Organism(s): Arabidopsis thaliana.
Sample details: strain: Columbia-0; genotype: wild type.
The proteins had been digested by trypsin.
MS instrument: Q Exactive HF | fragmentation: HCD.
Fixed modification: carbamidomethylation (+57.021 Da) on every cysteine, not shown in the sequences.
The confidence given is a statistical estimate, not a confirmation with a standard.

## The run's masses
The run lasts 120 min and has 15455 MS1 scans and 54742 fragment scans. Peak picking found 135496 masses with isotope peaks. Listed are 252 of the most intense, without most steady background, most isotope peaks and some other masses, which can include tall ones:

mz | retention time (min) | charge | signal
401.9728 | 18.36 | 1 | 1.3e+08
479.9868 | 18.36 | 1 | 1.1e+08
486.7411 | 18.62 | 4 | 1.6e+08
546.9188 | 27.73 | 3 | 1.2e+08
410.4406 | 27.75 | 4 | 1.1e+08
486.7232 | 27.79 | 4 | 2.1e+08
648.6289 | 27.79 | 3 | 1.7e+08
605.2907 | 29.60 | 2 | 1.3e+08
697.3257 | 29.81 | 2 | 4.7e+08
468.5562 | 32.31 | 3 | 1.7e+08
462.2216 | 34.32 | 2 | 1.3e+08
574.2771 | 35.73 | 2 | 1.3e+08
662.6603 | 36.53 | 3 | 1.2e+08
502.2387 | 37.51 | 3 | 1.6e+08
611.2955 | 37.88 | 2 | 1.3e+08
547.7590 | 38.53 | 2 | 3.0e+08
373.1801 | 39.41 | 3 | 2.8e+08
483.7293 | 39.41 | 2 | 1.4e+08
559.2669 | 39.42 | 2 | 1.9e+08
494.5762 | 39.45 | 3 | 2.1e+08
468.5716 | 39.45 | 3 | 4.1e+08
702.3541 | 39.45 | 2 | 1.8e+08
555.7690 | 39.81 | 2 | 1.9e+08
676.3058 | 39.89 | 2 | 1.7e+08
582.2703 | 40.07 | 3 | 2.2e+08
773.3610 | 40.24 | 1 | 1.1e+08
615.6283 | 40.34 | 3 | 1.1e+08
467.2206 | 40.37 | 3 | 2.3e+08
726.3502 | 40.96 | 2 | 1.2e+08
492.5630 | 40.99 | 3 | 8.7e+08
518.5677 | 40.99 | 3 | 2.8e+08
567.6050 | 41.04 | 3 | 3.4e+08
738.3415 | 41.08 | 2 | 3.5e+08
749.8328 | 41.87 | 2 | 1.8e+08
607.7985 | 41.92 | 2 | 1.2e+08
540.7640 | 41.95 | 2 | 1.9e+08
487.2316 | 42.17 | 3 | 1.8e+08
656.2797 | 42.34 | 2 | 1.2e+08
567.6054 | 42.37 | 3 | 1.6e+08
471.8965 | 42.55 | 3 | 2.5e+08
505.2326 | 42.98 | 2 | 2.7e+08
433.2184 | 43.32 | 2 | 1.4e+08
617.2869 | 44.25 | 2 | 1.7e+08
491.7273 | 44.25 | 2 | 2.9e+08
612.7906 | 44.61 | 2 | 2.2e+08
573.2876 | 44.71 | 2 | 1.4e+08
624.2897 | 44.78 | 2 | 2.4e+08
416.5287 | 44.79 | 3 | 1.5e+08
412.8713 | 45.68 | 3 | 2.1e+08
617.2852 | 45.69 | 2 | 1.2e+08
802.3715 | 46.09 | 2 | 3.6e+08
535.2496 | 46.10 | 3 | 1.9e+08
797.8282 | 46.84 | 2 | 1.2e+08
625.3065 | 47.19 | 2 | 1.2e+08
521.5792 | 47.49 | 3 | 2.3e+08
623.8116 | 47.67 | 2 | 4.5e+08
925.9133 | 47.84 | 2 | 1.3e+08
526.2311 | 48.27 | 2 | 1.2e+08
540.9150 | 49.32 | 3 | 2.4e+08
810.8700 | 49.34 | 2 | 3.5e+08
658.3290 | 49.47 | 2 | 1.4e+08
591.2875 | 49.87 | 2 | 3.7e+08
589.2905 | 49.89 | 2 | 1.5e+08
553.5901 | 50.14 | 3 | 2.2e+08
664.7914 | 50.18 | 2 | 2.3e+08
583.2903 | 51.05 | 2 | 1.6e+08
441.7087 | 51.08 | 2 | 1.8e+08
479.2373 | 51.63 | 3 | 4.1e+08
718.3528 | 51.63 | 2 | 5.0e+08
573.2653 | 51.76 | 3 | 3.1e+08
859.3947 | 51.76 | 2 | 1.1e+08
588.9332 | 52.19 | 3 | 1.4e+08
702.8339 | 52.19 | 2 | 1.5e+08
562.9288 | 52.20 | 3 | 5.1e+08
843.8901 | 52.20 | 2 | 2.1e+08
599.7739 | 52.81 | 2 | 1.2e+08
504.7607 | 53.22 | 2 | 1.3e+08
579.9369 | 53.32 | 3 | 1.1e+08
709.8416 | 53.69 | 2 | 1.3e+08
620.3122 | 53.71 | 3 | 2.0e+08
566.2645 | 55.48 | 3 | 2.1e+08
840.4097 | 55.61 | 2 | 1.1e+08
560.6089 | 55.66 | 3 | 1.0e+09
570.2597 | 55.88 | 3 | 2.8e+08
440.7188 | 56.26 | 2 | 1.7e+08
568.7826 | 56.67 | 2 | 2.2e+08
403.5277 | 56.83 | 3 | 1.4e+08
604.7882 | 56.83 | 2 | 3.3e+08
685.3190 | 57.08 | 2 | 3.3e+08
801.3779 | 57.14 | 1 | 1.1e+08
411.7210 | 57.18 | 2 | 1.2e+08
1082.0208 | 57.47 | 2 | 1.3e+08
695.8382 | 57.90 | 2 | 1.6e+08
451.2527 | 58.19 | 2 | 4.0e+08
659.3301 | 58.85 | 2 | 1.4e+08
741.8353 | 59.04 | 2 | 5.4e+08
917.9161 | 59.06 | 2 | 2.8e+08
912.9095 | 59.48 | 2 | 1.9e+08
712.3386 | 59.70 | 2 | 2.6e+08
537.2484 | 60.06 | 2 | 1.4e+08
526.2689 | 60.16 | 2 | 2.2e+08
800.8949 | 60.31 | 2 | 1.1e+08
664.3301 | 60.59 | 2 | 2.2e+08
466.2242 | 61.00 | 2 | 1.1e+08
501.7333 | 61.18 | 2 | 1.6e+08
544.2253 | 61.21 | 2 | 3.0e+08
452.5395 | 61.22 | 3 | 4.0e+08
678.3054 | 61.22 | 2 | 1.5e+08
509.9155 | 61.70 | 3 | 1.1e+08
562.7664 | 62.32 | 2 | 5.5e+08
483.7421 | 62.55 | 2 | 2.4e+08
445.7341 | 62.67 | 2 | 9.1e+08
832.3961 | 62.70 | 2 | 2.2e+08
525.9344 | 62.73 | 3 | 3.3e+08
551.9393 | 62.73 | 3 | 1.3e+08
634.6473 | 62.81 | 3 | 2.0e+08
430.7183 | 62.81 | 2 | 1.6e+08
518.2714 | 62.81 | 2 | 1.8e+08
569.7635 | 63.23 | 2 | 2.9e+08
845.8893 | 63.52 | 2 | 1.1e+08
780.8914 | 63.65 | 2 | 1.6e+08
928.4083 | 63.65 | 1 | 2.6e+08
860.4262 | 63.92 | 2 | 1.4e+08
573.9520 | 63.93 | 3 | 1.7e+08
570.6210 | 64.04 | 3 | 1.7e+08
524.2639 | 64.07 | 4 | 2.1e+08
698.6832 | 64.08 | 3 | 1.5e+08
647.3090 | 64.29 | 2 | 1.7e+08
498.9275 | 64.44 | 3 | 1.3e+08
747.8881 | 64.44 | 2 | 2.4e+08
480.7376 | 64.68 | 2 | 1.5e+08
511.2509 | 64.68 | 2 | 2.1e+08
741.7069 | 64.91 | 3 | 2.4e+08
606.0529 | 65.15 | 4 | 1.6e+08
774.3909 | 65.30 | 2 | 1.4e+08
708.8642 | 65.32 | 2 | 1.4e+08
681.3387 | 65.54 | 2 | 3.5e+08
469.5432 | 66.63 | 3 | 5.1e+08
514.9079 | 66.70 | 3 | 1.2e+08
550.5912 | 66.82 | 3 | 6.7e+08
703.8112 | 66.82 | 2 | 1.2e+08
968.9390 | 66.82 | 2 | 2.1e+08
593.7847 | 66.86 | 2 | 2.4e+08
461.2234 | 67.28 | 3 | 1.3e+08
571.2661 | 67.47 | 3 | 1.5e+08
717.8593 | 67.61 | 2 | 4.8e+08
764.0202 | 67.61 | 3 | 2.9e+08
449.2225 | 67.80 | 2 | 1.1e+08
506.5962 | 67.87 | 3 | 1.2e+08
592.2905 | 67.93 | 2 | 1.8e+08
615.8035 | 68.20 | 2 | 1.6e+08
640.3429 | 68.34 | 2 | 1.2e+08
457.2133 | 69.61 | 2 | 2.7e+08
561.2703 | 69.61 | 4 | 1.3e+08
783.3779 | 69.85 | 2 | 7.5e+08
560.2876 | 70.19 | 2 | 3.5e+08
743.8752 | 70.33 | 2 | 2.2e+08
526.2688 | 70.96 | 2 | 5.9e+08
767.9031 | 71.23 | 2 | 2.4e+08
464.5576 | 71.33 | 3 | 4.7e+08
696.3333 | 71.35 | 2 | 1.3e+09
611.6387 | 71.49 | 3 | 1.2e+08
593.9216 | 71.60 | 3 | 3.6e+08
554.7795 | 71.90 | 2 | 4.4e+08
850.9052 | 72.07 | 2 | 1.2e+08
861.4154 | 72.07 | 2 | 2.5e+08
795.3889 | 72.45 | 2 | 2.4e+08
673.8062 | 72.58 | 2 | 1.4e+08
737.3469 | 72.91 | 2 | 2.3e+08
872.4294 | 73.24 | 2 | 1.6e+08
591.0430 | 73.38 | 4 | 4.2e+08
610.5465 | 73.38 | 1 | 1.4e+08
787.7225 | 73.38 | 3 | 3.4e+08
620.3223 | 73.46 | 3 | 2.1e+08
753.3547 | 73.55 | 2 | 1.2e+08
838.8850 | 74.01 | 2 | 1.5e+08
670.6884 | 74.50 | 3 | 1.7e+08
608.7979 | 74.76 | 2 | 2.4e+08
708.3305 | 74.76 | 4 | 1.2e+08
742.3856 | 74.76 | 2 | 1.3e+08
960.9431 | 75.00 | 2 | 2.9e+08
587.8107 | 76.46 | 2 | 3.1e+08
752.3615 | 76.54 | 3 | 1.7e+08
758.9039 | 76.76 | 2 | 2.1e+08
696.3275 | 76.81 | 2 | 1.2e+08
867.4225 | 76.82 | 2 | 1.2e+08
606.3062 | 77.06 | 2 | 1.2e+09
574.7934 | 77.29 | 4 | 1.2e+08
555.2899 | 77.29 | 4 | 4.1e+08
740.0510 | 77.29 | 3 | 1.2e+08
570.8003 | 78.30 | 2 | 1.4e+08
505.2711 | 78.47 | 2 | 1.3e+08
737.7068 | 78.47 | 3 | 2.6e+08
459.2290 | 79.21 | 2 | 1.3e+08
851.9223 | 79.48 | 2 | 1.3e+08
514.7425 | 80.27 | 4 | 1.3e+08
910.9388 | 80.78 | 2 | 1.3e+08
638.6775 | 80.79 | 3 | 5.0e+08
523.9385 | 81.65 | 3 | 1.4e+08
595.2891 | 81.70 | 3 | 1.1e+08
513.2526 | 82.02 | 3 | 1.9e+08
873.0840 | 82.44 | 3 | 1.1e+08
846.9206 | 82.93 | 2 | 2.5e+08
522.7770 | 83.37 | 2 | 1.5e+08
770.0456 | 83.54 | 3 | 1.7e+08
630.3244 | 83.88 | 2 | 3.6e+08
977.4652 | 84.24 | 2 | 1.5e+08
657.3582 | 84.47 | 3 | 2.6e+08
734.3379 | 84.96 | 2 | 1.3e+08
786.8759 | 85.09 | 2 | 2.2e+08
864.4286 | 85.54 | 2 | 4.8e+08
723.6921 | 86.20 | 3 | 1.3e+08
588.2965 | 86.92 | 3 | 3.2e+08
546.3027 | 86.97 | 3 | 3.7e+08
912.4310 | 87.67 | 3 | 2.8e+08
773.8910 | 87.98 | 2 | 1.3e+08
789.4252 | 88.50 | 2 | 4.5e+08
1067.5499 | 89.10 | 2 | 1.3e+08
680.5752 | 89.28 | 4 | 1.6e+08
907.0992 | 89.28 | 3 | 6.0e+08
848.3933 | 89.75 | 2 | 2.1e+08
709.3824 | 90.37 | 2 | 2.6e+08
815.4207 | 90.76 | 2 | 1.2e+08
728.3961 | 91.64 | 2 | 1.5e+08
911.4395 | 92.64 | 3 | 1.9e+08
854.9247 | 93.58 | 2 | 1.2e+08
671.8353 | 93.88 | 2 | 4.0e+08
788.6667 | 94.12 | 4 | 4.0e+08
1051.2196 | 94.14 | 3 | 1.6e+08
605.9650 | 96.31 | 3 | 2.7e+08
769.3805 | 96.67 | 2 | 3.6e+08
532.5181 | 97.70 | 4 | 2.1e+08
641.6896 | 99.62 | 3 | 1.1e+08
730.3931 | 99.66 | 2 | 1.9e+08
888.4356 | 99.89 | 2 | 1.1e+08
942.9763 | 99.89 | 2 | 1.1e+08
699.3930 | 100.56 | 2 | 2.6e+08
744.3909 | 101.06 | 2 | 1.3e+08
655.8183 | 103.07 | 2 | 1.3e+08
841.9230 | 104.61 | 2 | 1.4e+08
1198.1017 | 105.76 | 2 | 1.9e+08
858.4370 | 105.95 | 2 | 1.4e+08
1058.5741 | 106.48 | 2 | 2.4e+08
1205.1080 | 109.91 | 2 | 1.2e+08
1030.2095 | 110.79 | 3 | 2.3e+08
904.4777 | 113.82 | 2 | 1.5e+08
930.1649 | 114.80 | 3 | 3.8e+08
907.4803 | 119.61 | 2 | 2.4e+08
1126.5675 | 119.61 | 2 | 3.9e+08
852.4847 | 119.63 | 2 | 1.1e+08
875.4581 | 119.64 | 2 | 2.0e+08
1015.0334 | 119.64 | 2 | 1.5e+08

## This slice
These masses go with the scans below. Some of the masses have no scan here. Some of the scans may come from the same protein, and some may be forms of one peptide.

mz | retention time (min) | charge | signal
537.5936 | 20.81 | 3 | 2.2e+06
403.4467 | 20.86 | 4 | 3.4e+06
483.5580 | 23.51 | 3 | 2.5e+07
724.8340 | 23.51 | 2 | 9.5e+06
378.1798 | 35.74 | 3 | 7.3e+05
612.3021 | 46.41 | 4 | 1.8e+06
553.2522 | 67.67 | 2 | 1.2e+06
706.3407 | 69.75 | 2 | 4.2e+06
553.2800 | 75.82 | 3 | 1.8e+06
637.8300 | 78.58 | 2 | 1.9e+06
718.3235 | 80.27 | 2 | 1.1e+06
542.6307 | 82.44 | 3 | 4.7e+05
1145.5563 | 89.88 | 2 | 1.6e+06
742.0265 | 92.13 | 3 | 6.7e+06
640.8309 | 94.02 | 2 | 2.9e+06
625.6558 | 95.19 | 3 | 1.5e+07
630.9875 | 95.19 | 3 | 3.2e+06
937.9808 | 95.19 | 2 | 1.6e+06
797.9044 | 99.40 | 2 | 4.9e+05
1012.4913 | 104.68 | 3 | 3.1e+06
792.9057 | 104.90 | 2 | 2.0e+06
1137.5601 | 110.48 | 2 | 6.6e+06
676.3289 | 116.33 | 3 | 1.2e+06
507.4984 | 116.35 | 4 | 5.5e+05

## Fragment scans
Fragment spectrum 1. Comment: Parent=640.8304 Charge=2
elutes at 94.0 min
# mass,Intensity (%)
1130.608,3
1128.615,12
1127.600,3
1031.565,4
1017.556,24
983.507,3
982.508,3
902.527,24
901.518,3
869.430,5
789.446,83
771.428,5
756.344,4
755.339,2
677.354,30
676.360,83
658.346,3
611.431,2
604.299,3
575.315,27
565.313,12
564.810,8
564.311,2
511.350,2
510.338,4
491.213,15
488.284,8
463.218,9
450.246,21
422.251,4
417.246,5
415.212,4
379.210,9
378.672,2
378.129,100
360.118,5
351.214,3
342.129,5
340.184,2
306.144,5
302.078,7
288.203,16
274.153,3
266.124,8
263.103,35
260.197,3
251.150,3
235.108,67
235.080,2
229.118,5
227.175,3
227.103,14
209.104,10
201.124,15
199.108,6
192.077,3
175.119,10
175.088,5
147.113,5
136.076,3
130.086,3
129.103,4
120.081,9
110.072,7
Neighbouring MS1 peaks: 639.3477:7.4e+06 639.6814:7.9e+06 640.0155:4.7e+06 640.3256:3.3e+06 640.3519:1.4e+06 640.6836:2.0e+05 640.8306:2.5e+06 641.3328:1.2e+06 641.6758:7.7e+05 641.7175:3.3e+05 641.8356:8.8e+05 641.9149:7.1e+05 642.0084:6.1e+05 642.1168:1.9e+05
First choice: DFDILTSAELR at M+1
Certainty: very strong, 99%
Peak assignments: imm(F) (120.081); y1 (175.119); int DI-28 (201.124); int IL (227.175); int DI (229.118); a2 (235.108); b2 (263.103); y2 (288.203); b3-18 (360.118); b3 (378.129); y3 (417.246); a4 (463.218); y4 (488.284); b4 (491.213); y5 (575.315); b5 (604.299); y6-18 (658.346); y6 (676.360); y7-18 (771.428); y7 (789.446); y8 (902.527); y9 (1017.556)

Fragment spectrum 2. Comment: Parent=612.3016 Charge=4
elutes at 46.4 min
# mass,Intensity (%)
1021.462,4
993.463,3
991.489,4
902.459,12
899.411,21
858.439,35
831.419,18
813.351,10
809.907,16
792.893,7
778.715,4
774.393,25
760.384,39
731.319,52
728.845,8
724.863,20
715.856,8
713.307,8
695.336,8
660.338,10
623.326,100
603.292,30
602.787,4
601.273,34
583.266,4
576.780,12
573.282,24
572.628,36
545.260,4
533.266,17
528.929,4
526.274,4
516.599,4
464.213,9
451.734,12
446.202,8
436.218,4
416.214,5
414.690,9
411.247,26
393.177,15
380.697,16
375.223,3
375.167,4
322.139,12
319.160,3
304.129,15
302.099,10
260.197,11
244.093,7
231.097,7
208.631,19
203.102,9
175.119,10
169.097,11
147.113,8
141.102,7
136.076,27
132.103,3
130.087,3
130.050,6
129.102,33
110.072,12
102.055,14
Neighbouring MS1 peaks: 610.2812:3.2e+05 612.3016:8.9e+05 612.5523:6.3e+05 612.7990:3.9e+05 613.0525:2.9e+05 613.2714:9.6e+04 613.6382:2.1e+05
First choice: no peptide assigned

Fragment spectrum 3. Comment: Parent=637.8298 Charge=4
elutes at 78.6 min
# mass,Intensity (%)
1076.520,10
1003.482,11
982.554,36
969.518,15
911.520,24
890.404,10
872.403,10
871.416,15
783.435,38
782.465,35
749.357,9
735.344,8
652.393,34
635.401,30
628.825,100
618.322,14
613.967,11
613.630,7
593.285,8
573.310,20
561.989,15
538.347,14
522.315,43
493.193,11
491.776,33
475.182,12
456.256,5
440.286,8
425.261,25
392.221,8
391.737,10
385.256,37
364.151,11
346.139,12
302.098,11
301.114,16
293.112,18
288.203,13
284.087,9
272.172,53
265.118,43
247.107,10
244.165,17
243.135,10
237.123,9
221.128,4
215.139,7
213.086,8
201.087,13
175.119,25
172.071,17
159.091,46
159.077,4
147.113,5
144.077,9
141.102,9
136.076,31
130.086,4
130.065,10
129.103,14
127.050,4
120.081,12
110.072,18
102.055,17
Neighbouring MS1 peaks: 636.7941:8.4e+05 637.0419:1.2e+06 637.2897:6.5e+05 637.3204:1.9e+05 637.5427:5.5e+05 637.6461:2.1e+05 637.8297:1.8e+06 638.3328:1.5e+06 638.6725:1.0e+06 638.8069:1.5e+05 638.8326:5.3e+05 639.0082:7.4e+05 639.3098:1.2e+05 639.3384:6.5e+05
First choice: unidentified
Several fragments fit a peptide of similar m/z: EYAEFLHLPR, 2+, precursor 637.83. Ions: y1 (175.119); y2 (272.172); b2 (293.112); b3 (364.151); y3 (385.256); b4 (493.193); y4 (522.315); y5 (635.401); y6 (782.465); b7 (890.404); y8 (982.554); b8 (1003.482)

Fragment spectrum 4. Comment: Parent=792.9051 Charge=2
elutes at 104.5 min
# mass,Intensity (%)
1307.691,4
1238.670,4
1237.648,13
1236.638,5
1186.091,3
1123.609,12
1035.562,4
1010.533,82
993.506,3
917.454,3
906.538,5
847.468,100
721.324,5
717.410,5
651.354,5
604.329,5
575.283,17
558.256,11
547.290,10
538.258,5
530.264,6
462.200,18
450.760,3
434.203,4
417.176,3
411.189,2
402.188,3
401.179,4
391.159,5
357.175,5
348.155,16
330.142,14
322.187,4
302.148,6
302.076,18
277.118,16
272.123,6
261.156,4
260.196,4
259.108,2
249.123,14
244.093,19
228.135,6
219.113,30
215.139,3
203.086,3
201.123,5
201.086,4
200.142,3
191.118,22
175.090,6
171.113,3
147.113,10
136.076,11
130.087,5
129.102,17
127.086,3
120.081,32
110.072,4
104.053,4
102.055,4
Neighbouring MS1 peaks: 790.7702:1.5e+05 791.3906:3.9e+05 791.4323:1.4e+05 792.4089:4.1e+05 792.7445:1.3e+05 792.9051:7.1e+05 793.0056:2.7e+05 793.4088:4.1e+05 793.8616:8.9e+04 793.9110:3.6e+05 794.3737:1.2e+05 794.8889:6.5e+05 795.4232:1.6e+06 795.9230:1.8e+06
First choice: AFENIYPVLSEFR
Certainty: very strong, 99%
Peak assignments: imm(E) (102.055); imm(F) (120.081); imm(Y) (136.076); a2 (191.118); int LS (201.123); b2 (219.113); int NI (228.135); int EN (244.093); int FE-28 (249.123); int FE-18 (259.108); int FE (277.118); y2 (322.187); b3-18 (330.142); b3 (348.155); int ENI (357.175); int FEN (391.159); y3-17 (434.203); b4 (462.200); y4 (538.258); a5 (547.290); b5-17 (558.256); b5 (575.283); y5 (651.354); b6-17 (721.324); y7 (847.468); b8-17 (917.454); y8-17 (993.506); y8 (1010.533); y9 (1123.609); y10 (1237.648)

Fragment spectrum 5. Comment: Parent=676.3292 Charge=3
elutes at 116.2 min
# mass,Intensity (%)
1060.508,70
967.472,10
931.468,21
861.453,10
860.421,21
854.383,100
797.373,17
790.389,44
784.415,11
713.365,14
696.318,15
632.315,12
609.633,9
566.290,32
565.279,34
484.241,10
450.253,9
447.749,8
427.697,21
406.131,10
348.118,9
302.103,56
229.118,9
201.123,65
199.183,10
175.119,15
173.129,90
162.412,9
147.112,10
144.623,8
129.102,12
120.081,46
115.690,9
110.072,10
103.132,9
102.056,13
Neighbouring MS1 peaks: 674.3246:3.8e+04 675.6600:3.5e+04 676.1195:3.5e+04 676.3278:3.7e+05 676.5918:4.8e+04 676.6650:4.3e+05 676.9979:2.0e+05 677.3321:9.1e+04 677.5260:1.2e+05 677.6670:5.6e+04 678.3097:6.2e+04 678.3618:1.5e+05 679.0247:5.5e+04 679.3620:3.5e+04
First choice: SLLDHFFAELGTMDM[+15.9949]KR
Certainty: very strong, 98%
Peak assignments: imm(E) (102.056); imm(H) (110.072); imm(F) (120.081); a2 (173.129); y1 (175.119); b2 (201.123); int LD (229.118); y7^2+ (427.697); y3 (450.253); y8^2+ (484.241); y4 (565.279); b5 (566.290); y5-64 (632.315); y5 (696.318); b6 (713.365); y7-64 (790.389); y6 (797.373); y7 (854.383); b7 (860.421); b8 (931.468); y8 (967.472); b9 (1060.508)

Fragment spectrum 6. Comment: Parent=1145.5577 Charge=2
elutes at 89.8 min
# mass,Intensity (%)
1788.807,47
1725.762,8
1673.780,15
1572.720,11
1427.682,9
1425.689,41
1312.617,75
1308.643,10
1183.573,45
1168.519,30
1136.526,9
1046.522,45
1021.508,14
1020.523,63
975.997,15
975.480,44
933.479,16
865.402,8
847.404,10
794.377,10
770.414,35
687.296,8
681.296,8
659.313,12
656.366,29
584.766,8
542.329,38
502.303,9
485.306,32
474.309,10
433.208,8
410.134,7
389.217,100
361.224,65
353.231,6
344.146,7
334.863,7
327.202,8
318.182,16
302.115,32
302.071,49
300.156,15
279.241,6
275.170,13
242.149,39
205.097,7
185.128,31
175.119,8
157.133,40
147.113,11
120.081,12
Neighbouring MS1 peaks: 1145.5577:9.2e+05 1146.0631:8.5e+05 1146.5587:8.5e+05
First choice: AIGFIDTM[+15.9949]IEYSYNNGPIQK
Certainty: very strong, 99%
Peak assignments: imm(F) (120.081); y1 (147.113); a2 (157.133); b2 (185.128); int GF (205.097); b3 (242.149); y2 (275.170); int IGF (318.182); a4 (361.224); b4 (389.217); int GFID (433.208); a5 (474.309); y4 (485.306); b5 (502.303); y5 (542.329); y6 (656.366); y7 (770.414); b8-18 (847.404); b8 (865.402); y8 (933.479); y9 (1020.523); y10 (1183.573); y11 (1312.617); y12 (1425.689); y13 (1572.720); y14 (1673.780); y15 (1788.807)

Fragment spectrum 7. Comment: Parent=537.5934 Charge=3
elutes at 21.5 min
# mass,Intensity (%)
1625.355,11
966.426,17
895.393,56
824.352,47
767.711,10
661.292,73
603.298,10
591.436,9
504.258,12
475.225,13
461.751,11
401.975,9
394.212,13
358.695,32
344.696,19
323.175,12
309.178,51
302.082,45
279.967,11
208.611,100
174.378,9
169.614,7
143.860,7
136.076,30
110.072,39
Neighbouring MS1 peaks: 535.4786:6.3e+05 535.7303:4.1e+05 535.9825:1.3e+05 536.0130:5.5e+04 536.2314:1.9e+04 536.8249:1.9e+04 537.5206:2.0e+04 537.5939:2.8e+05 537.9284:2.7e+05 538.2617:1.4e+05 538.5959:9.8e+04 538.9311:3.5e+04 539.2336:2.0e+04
First choice: HKEHIAAYGEGNER
Certainty: strong, 90%
Peak assignments: imm(H) (110.072); imm(Y) (136.076); b5^2+ (323.175); b6^2+ (358.695); b7^2+ (394.212); y4 (475.225); b9^2+ (504.258); y6 (661.292); y7 (824.352); y8 (895.393); y9 (966.426)

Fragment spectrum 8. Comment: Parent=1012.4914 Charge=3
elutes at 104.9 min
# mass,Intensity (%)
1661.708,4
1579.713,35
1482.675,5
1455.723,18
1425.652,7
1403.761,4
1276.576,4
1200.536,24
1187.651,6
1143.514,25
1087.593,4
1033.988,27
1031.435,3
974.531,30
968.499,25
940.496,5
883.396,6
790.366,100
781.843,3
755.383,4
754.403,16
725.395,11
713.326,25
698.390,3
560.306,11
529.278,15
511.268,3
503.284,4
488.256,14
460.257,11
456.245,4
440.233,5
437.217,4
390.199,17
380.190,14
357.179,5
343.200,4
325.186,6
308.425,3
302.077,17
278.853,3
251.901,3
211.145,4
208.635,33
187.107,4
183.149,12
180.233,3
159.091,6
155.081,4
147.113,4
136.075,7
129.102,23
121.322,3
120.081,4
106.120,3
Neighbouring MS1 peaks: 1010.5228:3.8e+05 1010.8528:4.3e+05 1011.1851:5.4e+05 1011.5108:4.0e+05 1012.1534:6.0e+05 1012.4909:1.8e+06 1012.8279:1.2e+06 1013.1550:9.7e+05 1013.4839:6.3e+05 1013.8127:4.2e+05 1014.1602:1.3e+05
First choice: DVKWPVGWPIGGYPGPQGPYYCGIGADK at M+1
Certainty: very strong, 99%
Peak assignments: y1-18 (129.102); imm(Y) (136.075); y1 (147.113); int PG (155.081); imm(W) (159.091); int PI-28 (183.149); a2 (187.107); int PI (211.145); b3-18 (325.186); b3 (343.200); int IGAD (357.179); y4 (390.199); int PGPQG (437.217); int WPVG (440.233); y5 (503.284); b4-18 (511.268); b4 (529.278); y6 (560.306); y13^2+ (713.326); b6 (725.395); y15-17^2+ (781.843); y15^2+ (790.366); y8 (883.396); b8 (968.499); y20^2+ (1033.988); y10 (1143.514); y11 (1200.536); y13 (1425.652); y14 (1482.675); y15 (1579.713)

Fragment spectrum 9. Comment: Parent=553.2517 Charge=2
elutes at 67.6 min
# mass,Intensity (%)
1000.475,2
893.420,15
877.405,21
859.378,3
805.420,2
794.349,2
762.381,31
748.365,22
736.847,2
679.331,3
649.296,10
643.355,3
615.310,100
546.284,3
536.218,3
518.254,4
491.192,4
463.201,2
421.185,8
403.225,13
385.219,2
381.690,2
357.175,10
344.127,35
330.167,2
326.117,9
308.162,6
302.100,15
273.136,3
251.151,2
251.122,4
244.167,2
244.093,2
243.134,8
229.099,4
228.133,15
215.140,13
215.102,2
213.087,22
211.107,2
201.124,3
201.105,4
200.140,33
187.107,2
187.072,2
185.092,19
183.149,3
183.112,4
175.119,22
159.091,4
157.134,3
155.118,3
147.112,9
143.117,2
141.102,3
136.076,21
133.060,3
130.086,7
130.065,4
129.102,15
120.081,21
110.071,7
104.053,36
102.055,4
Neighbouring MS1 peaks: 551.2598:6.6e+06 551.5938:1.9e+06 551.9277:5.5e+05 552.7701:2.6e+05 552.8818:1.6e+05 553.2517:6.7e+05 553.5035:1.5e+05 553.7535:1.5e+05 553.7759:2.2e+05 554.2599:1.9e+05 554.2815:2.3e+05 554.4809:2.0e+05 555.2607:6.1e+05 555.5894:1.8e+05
First choice: DPMFPDVER
Certainty: very strong, 99%
Peak assignments: imm(E) (102.055); imm(M) (104.053); imm(F) (120.081); y1 (175.119); a2 (185.092); int DV-28 (187.107); int PM-28 (201.105); b2 (213.087); int DV (215.102); int PM (229.099); y4-17^2+ (251.122); y5^2+ (308.162); b3-18 (326.117); b3 (344.127); y6^2+ (381.690); y3-18 (385.219); y3 (403.225); a4 (463.201); b4 (491.192); y4 (518.254); y5 (615.310); y6 (762.381); y7 (893.420)

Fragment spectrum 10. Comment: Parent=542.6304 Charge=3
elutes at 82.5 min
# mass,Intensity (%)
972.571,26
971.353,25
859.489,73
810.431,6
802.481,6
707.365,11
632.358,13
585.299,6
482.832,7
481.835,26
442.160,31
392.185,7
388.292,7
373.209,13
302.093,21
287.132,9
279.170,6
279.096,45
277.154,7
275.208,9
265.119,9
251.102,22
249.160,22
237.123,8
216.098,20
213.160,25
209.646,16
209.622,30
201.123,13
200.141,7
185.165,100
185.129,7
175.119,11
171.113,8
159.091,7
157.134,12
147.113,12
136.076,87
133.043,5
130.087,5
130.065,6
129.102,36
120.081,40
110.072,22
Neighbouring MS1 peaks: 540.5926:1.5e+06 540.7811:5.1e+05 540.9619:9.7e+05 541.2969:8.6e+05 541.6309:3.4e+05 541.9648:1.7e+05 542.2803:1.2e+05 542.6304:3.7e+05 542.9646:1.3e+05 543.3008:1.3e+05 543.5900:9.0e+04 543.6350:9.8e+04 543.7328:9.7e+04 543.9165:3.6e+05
First choice: VIYDYLGGIEDIKK
Certainty: very strong, 99%
Peak assignments: y1-18 (129.102); y1-17 (130.087); imm(Y) (136.076); y1 (147.113); int LG (171.113); a2 (185.165); b2 (213.160); int IY-28 (249.160); int YD-28 (251.102); y2 (275.208); int IY (277.154); int YD (279.096); y3 (388.292); int IYD (392.185); int YDY (442.160); y5 (632.358); y12^2+ (707.365); y8 (859.489); y9 (972.571)

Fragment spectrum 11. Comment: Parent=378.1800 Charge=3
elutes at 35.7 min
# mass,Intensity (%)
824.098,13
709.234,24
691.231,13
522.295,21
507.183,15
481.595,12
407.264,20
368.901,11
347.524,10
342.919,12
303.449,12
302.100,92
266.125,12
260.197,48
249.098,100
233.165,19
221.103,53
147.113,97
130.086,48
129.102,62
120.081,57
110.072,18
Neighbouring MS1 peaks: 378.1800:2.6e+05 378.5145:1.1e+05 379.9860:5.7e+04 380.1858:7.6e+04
First choice: QHEESDFIK
Certainty: strong, 95%
Peak assignments: imm(H) (110.072); imm(F) (120.081); y1-18 (129.102); y1-17 (130.086); y1 (147.113); b2-17 (249.098); y2 (260.197); b2 (266.125); y3 (407.264); b4-17 (507.183); y4 (522.295); b6-17 (709.234)

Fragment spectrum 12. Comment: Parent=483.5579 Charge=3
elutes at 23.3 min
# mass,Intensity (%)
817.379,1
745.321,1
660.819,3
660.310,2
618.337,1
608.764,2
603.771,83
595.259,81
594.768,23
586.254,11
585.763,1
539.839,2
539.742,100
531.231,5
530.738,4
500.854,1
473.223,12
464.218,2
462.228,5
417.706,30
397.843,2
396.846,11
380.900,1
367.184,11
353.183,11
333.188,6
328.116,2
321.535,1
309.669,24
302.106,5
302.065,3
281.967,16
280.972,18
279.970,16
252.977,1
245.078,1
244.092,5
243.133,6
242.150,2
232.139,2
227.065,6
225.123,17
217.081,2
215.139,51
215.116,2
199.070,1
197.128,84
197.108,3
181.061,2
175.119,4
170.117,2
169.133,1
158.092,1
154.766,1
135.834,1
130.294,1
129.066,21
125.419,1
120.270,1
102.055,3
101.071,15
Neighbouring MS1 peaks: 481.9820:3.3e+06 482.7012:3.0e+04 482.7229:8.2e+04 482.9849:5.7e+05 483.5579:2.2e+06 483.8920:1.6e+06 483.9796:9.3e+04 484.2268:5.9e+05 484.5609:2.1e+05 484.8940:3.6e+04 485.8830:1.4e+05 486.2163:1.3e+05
First choice: EIQDETDRETGR
Certainty: very strong, 99%
Peak assignments: imm(Q) (101.071); a1 (102.055); y1-17 (158.092); y1 (175.119); int TD-18 (199.070); y2-17 (215.116); a2 (215.139); int TD (217.081); b2-18 (225.123); int DE-18 (227.065); y2 (232.139); int IQ (242.150); b2 (243.133); int QD (244.092); int DE (245.078); y5^2+ (309.669); y3 (333.188); b3-18 (353.183); y6^2+ (367.184); y7^2+ (417.706); y4 (462.228); y8-18^2+ (473.223); y9-18^2+ (530.738); y9-17^2+ (531.231); y9^2+ (539.742); y10-18^2+ (594.768); y10-17^2+ (595.259); y10^2+ (603.771); y5 (618.337); y11^2+ (660.310); y7-17 (817.379)

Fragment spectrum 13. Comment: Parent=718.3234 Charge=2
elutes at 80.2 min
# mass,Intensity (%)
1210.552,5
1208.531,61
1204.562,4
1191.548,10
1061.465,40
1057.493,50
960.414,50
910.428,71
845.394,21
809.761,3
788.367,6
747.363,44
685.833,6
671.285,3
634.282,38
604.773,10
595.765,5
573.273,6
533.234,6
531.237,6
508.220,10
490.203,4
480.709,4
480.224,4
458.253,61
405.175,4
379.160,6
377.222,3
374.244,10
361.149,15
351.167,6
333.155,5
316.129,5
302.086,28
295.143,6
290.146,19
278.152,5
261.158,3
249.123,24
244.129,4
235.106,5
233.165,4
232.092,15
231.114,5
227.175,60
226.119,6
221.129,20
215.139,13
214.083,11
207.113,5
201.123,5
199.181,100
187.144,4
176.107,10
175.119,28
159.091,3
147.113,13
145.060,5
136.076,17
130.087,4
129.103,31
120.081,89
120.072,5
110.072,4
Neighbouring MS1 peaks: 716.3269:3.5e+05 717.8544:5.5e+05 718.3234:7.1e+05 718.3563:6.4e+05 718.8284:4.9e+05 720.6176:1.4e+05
First choice: SGSFFYLTQDDR
Certainty: strong, 90%
Peak assignments: imm(F) (120.081); imm(Y) (136.076); b2 (145.060); y1 (175.119); b3-18 (214.083); b3 (232.092); y2 (290.146); a4 (351.167); b4-18 (361.149); b4 (379.160); y3 (405.175); b5-18 (508.220); y4 (533.234); y5 (634.282); b6-18 (671.285); y6 (747.363); y7 (910.428); y8 (1057.493); y9 (1204.562)
Looks chimeric with: IIFTNGSEDPWR, 2+, precursor 717.86. Ions: b2 (227.175); b3 (374.244); y3 (458.253); y8 (960.414); y9 (1061.465); y10 (1208.531)

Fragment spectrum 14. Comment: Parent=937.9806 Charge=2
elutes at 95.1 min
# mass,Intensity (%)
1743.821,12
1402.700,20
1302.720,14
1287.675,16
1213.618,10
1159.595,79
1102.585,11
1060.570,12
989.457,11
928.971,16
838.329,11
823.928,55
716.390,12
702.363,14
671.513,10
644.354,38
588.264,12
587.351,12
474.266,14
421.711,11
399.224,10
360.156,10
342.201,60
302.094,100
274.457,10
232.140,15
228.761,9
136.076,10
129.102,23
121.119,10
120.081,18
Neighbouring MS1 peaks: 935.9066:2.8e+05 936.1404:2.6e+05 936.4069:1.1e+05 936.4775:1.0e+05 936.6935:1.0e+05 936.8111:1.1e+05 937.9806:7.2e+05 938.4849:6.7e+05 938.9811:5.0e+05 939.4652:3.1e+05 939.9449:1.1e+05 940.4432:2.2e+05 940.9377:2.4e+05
First choice: IDLMDKGTDAVEILEGR
Certainty: very strong, 99%
Peak assignments: y2 (232.140); b3 (342.201); int DLM (360.156); y4 (474.266); y5 (587.351); b5 (588.264); y12^2+ (644.354); y6 (716.390); y15^2+ (823.928); precursor-18^2+ (928.971); b9 (989.457); y10 (1102.585); y11 (1159.595); y12 (1287.675); y13 (1402.700)

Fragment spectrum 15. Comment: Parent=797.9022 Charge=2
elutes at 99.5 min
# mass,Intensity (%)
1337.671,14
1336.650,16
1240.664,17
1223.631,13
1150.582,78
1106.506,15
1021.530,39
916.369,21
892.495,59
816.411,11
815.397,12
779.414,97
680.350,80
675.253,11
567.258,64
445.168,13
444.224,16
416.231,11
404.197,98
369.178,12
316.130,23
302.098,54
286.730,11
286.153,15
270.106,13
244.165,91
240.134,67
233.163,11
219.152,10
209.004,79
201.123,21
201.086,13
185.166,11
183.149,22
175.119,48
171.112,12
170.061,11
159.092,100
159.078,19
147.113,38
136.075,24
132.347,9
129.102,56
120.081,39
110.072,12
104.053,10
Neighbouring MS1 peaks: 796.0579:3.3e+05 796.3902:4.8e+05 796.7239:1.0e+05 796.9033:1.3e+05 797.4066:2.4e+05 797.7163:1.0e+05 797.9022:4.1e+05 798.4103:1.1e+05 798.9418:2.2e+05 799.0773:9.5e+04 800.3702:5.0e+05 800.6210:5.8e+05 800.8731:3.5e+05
First choice: no peptide assigned

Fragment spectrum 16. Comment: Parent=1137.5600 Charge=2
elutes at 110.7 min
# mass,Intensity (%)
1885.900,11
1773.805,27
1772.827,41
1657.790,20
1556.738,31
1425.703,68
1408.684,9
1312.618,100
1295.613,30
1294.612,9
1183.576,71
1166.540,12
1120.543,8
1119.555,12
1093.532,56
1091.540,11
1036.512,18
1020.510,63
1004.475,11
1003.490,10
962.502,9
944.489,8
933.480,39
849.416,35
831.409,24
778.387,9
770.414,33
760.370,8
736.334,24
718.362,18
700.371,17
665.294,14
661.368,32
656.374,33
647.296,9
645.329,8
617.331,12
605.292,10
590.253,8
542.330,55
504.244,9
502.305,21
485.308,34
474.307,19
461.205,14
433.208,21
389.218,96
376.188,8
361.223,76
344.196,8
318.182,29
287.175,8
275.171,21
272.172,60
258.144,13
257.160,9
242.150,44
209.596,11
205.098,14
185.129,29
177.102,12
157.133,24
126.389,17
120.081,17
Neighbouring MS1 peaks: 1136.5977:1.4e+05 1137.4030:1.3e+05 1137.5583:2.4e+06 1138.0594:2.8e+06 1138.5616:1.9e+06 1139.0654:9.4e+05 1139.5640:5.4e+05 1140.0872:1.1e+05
Relative to scan 6, the neutral mass is about 16.00 Da lighter. Shared peaks include scan 6's y5, y6, y7, y8, y9, y10, y11 and y12. Moved by the same mass: scan 6's b8 to 849.416, y13 to 1556.738, y14 to 1657.790, y15 to 1772.827.
First choice: AIGFIDTMIEYSYNNGPIQK
Certainty: very strong, 99%
Peak assignments: imm(F) (120.081); a2 (157.133); int GF-28 (177.102); b2 (185.129); int GF (205.098); b3 (242.150); y2-18 (257.160); y2-17 (258.144); y2 (275.171); int IGF (318.182); a4 (361.223); int FID (376.188); b4 (389.218); int GFID (433.208); int IDTM (461.205); a5 (474.307); y4 (485.308); b5 (502.305); y5 (542.330); b6 (617.331); y6 (656.374); b7-18 (700.371); y7 (770.414); b8-18 (831.409); b8 (849.416); y8 (933.480); b9-18 (944.489); b9 (962.502); y9-17 (1003.490); y9 (1020.510); b10 (1091.540); y19-17^2+ (1093.532); y10-17 (1166.540); y10 (1183.576); y11-18 (1294.612); y11 (1312.618); y12-17 (1408.684); y12 (1425.703); y13 (1556.738); y14 (1657.790); y15 (1772.827); y16 (1885.900)

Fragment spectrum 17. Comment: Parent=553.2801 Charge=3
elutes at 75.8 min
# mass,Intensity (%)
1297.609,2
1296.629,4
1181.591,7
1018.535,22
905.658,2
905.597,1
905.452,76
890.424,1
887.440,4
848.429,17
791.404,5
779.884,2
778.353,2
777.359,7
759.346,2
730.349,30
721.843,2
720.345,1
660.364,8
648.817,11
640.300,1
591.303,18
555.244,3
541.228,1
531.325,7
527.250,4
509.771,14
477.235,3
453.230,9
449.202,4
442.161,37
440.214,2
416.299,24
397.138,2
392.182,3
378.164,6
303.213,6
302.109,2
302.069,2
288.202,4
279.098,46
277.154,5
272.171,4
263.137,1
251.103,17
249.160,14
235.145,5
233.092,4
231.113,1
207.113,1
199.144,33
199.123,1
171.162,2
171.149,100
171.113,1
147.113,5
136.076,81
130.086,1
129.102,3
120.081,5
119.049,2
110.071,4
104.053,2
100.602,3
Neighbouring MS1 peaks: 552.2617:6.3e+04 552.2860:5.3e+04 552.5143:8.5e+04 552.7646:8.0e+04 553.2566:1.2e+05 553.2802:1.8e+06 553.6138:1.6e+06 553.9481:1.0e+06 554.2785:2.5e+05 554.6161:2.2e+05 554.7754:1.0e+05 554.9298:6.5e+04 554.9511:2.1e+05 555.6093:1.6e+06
First choice: VVYDYLGGMEDIRK
Certainty: very strong, 99%
Peak assignments: imm(M) (104.053); y1-18 (129.102); y1-17 (130.086); imm(Y) (136.076); y1 (147.113); int LG (171.113); a2 (171.149); b2 (199.144); int VY-28 (235.145); int YL-28 (249.160); int YD-28 (251.103); int VY (263.137); int YL (277.154); int YD (279.098); y2 (303.213); int VYD (378.164); int DYL (392.182); y3 (416.299); int YDY (442.161); int DYLG (449.202); y8^2+ (453.230); b4 (477.235); y9^2+ (509.771); y4 (531.325); int VYDY (541.228); int YDYL (555.244); y10^2+ (591.303); b5 (640.300); y11^2+ (648.817); y5 (660.364); y12^2+ (730.349); y13^2+ (779.884); y6 (791.404); y7 (848.429); y8-18 (887.440); y8 (905.452); y9 (1018.535); y10 (1181.591); y11 (1296.629)

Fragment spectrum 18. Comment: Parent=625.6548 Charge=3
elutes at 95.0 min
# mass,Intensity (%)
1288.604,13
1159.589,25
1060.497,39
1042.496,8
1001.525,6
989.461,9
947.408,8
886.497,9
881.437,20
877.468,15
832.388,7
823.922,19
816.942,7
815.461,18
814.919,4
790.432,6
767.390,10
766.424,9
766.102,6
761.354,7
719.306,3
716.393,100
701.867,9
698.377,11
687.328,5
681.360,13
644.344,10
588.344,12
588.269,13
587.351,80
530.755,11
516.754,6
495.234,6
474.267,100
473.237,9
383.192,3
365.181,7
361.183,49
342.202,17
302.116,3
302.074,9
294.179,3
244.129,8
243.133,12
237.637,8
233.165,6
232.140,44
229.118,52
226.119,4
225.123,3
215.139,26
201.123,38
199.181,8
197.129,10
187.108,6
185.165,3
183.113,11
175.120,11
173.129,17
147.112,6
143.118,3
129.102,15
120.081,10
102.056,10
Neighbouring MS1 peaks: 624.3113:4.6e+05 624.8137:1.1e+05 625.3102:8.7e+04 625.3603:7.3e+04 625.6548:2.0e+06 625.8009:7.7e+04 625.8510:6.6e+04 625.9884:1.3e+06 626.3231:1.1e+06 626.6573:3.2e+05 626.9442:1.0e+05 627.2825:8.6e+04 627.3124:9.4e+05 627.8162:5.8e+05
The same neutral mass as scan 14, in a different charge state and at about the same time. Shared peaks include scan 14's b5, b9, y2, y4, y5, y6, y12^2+ and y15^2+.
First choice: IDLMDKGTDAVEILEGR
Certainty: very strong, 99%
Peak assignments: imm(E) (102.056); y1 (175.120); a2 (201.123); int EI-28 (215.139); int EI-18 (225.123); b2 (229.118); y2 (232.140); y4^2+ (237.637); int EI (243.133); int DK (244.129); y5^2+ (294.179); b3 (342.202); y3 (361.183); y4 (474.267); b9^2+ (495.234); b10^2+ (530.755); y5 (587.351); b5 (588.269); y12^2+ (644.344); y6-18 (698.377); y13^2+ (701.867); y6 (716.393); y14^2+ (767.390); y15-18^2+ (814.919); y7 (815.461); y15^2+ (823.922); y16^2+ (881.437); y8 (886.497); b9 (989.461); y9 (1001.525); b10-18 (1042.496); b10 (1060.497); b12 (1288.604)

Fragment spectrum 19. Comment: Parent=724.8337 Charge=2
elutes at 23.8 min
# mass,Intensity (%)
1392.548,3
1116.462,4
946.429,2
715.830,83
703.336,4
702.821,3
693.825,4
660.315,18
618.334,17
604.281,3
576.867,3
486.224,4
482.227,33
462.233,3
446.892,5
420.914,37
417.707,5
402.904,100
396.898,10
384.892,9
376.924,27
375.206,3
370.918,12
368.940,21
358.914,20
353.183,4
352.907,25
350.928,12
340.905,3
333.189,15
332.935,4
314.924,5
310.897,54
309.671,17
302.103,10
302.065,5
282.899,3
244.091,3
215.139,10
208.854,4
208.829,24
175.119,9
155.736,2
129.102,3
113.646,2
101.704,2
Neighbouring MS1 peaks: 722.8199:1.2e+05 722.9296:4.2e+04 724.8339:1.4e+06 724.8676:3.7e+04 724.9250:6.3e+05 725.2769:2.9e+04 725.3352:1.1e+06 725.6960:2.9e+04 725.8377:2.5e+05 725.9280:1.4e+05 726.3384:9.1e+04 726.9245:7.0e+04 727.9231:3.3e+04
The same neutral mass as scan 12, at another charge. The peaks in common include scan 12's y1, y3, y4, y5, y7^2+ and y11^2+.
First choice: EIQDETDRETGR
Certainty: very strong, 99%
Peak assignments: y1 (175.119); a2 (215.139); y3 (333.189); b3-18 (353.183); y7^2+ (417.707); y4 (462.233); y8^2+ (482.227); b4 (486.224); y5 (618.334); y11^2+ (660.315); precursor-18^2+ (715.830); y8-17 (946.429)

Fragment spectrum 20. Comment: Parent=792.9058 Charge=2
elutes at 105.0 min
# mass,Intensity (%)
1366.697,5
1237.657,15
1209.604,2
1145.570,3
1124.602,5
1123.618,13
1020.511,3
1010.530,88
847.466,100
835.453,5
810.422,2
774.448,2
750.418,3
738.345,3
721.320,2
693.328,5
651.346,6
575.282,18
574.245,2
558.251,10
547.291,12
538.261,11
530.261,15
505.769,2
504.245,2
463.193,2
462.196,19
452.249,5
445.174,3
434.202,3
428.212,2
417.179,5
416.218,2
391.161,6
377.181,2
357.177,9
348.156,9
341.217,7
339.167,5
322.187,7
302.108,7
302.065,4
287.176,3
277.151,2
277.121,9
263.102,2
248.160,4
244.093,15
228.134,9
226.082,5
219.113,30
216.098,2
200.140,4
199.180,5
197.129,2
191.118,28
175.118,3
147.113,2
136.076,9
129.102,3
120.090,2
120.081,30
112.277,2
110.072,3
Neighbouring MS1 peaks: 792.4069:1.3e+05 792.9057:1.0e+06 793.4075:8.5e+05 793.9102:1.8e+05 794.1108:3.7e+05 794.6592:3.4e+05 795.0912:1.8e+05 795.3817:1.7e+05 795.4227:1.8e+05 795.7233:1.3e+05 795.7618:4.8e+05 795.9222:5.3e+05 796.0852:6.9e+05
The same precursor as scan 4. Recurring here: that scan's b5, y2, y4, y5, y7, y8, y9 and y10.
First choice: AFENIYPVLSEFR
Certainty: very strong, 99%
Peak assignments: imm(F) (120.081); imm(Y) (136.076); y1 (175.118); a2 (191.118); int PV (197.129); int NI-28 (200.140); int EN-28 (216.098); b2 (219.113); int EN-18 (226.082); int NI (228.134); int EN (244.093); y2 (322.187); int ENI-18 (339.167); b3 (348.156); int ENI (357.177); int FEN (391.161); y3-17 (434.202); b4-17 (445.174); b4 (462.196); int FENI (504.245); y8^2+ (505.769); y4 (538.261); a5 (547.291); b5-17 (558.251); b5 (575.282); y5 (651.346); b6-17 (721.320); b6 (738.345); y6 (750.418); y7 (847.466); y8 (1010.530); y9 (1123.618); y10 (1237.657); y11 (1366.697)

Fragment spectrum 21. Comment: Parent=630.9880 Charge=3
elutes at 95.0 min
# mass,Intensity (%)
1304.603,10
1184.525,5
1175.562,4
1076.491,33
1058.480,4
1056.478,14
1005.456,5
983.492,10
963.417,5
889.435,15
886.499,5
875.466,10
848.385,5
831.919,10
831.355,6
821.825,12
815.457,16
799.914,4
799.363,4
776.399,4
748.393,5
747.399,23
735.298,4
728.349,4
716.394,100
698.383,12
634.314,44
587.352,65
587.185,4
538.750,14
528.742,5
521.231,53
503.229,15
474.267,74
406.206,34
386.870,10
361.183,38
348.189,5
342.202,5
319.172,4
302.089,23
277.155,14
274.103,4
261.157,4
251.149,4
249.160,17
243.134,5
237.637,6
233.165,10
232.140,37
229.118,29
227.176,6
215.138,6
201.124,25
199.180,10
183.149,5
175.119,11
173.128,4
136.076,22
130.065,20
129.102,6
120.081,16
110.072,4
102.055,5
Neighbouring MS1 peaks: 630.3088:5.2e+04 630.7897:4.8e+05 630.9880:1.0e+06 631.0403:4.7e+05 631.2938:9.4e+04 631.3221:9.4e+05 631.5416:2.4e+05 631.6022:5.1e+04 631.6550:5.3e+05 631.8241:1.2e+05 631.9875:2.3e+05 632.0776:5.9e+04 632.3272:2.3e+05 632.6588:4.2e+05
Relative to scan 14, this peptide measures about 16.00 Da heavier. Recurring here: that scan's b3, y2, y4, y5 and y6. Moved by the same mass, divided by the ion's charge: that scan's b9 to 1005.456, y15^2+ to 831.919.
First choice: IDLM[+15.9949]DKGTDAVEILEGR
Certainty: very strong, 99%
Peak assignments: imm(E) (102.055); y1 (175.119); int IL-28 (199.180); a2 (201.124); int EI-28 (215.138); int IL (227.176); b2 (229.118); y2 (232.140); y4^2+ (237.637); int EI (243.134); int GTD (274.103); b3 (342.202); y3 (361.183); y4 (474.267); b9^2+ (503.229); b10^2+ (538.750); y5 (587.352); y6-18 (698.383); y6 (716.394); y7 (815.457); y15^2+ (831.919); y8 (886.499); y16^2+ (889.435); b9 (1005.456); b10-18 (1058.480); b10 (1076.491); b11 (1175.562); b12 (1304.603)
Looks chimeric with: LHFHDCFVQGCDGSLLLDSSGR, 4+, precursor 630.79. Ions: b2 (251.149); y3 (319.172); y4 (406.206); y5 (521.231); y6 (634.314); y7 (747.399); b8 (1056.478); b9 (1184.525)

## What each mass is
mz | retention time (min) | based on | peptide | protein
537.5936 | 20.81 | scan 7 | HKEHIAAYGEGNER | GLN1-1 (or a close relative)
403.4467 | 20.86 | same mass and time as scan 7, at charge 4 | HKEHIAAYGEGNER | GLN1-1 (or a close relative)
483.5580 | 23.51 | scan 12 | EIQDETDRETGR | DRP1A
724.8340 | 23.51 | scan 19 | EIQDETDRETGR | DRP1A
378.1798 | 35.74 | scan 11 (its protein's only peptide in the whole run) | QHEESDFIK | TRM3 (rests on one peptide)
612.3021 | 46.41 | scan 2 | unassigned | -
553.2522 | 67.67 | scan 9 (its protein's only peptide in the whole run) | DPMFPDVER | DEG14 (rests on one peptide)
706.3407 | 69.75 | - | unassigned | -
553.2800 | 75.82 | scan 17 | VVYDYLGGMEDIRK | a variant or close relative of Uncharacterized protein T21J18_100 (Q9M300)
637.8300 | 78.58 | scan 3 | unassigned | -
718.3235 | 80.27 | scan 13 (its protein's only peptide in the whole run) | SGSFFYLTQDDR | PIP5K1 (or a close relative) (rests on one peptide)
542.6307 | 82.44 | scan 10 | VIYDYLGGIEDIKK | Uncharacterized protein T21J18_100 (Q9M300)
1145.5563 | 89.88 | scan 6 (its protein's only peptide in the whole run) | AIGFIDTM[+15.9949]IEYSYNNGPIQK | MOD1 (rests on one peptide)
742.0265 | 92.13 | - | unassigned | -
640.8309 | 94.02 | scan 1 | DFDILTSAELR at M+1 | Uncharacterized protein T21J18_100 (Q9M300)
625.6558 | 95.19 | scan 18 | IDLMDKGTDAVEILEGR | DRP1A
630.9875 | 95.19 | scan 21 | IDLM[+15.9949]DKGTDAVEILEGR | DRP1A
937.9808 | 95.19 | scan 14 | IDLMDKGTDAVEILEGR | DRP1A
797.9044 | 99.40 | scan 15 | unassigned | -
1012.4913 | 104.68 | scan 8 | DVKWPVGWPIGGYPGPQGPYYCGIGADK at M+1 | GLN1-1
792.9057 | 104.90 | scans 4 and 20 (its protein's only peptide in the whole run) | AFENIYPVLSEFR | TBP1 (rests on one peptide)
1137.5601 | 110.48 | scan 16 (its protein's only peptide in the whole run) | AIGFIDTMIEYSYNNGPIQK | MOD1 (rests on one peptide)
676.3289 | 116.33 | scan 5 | SLLDHFFAELGTMDM[+15.9949]KR | DRP1A
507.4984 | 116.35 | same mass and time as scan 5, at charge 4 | SLLDHFFAELGTMDM[+15.9949]KR | DRP1A

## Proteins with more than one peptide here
- Scans 1, 10 and 17: 3 peptides of Uncharacterized protein T21J18_100 (T21J18_100, Q9M300) or of its close relatives.
- Scans 5, 12, 14, 18, 19 and 21: 3 peptides of Phragmoplastin DRP1A (DRP1A, P42697). These scans cover residues 106-117, 213-229 and 555-571 of its 610 residues.
- Scans 7 and 8: 2 peptides of Glutamine synthetase cytosolic isozyme 1-1 (GLN1-1, Q56WN1). These scans cover residues 138-165 and 277-290 of its 356 residues. 1 of the peptides could also come from a close relative.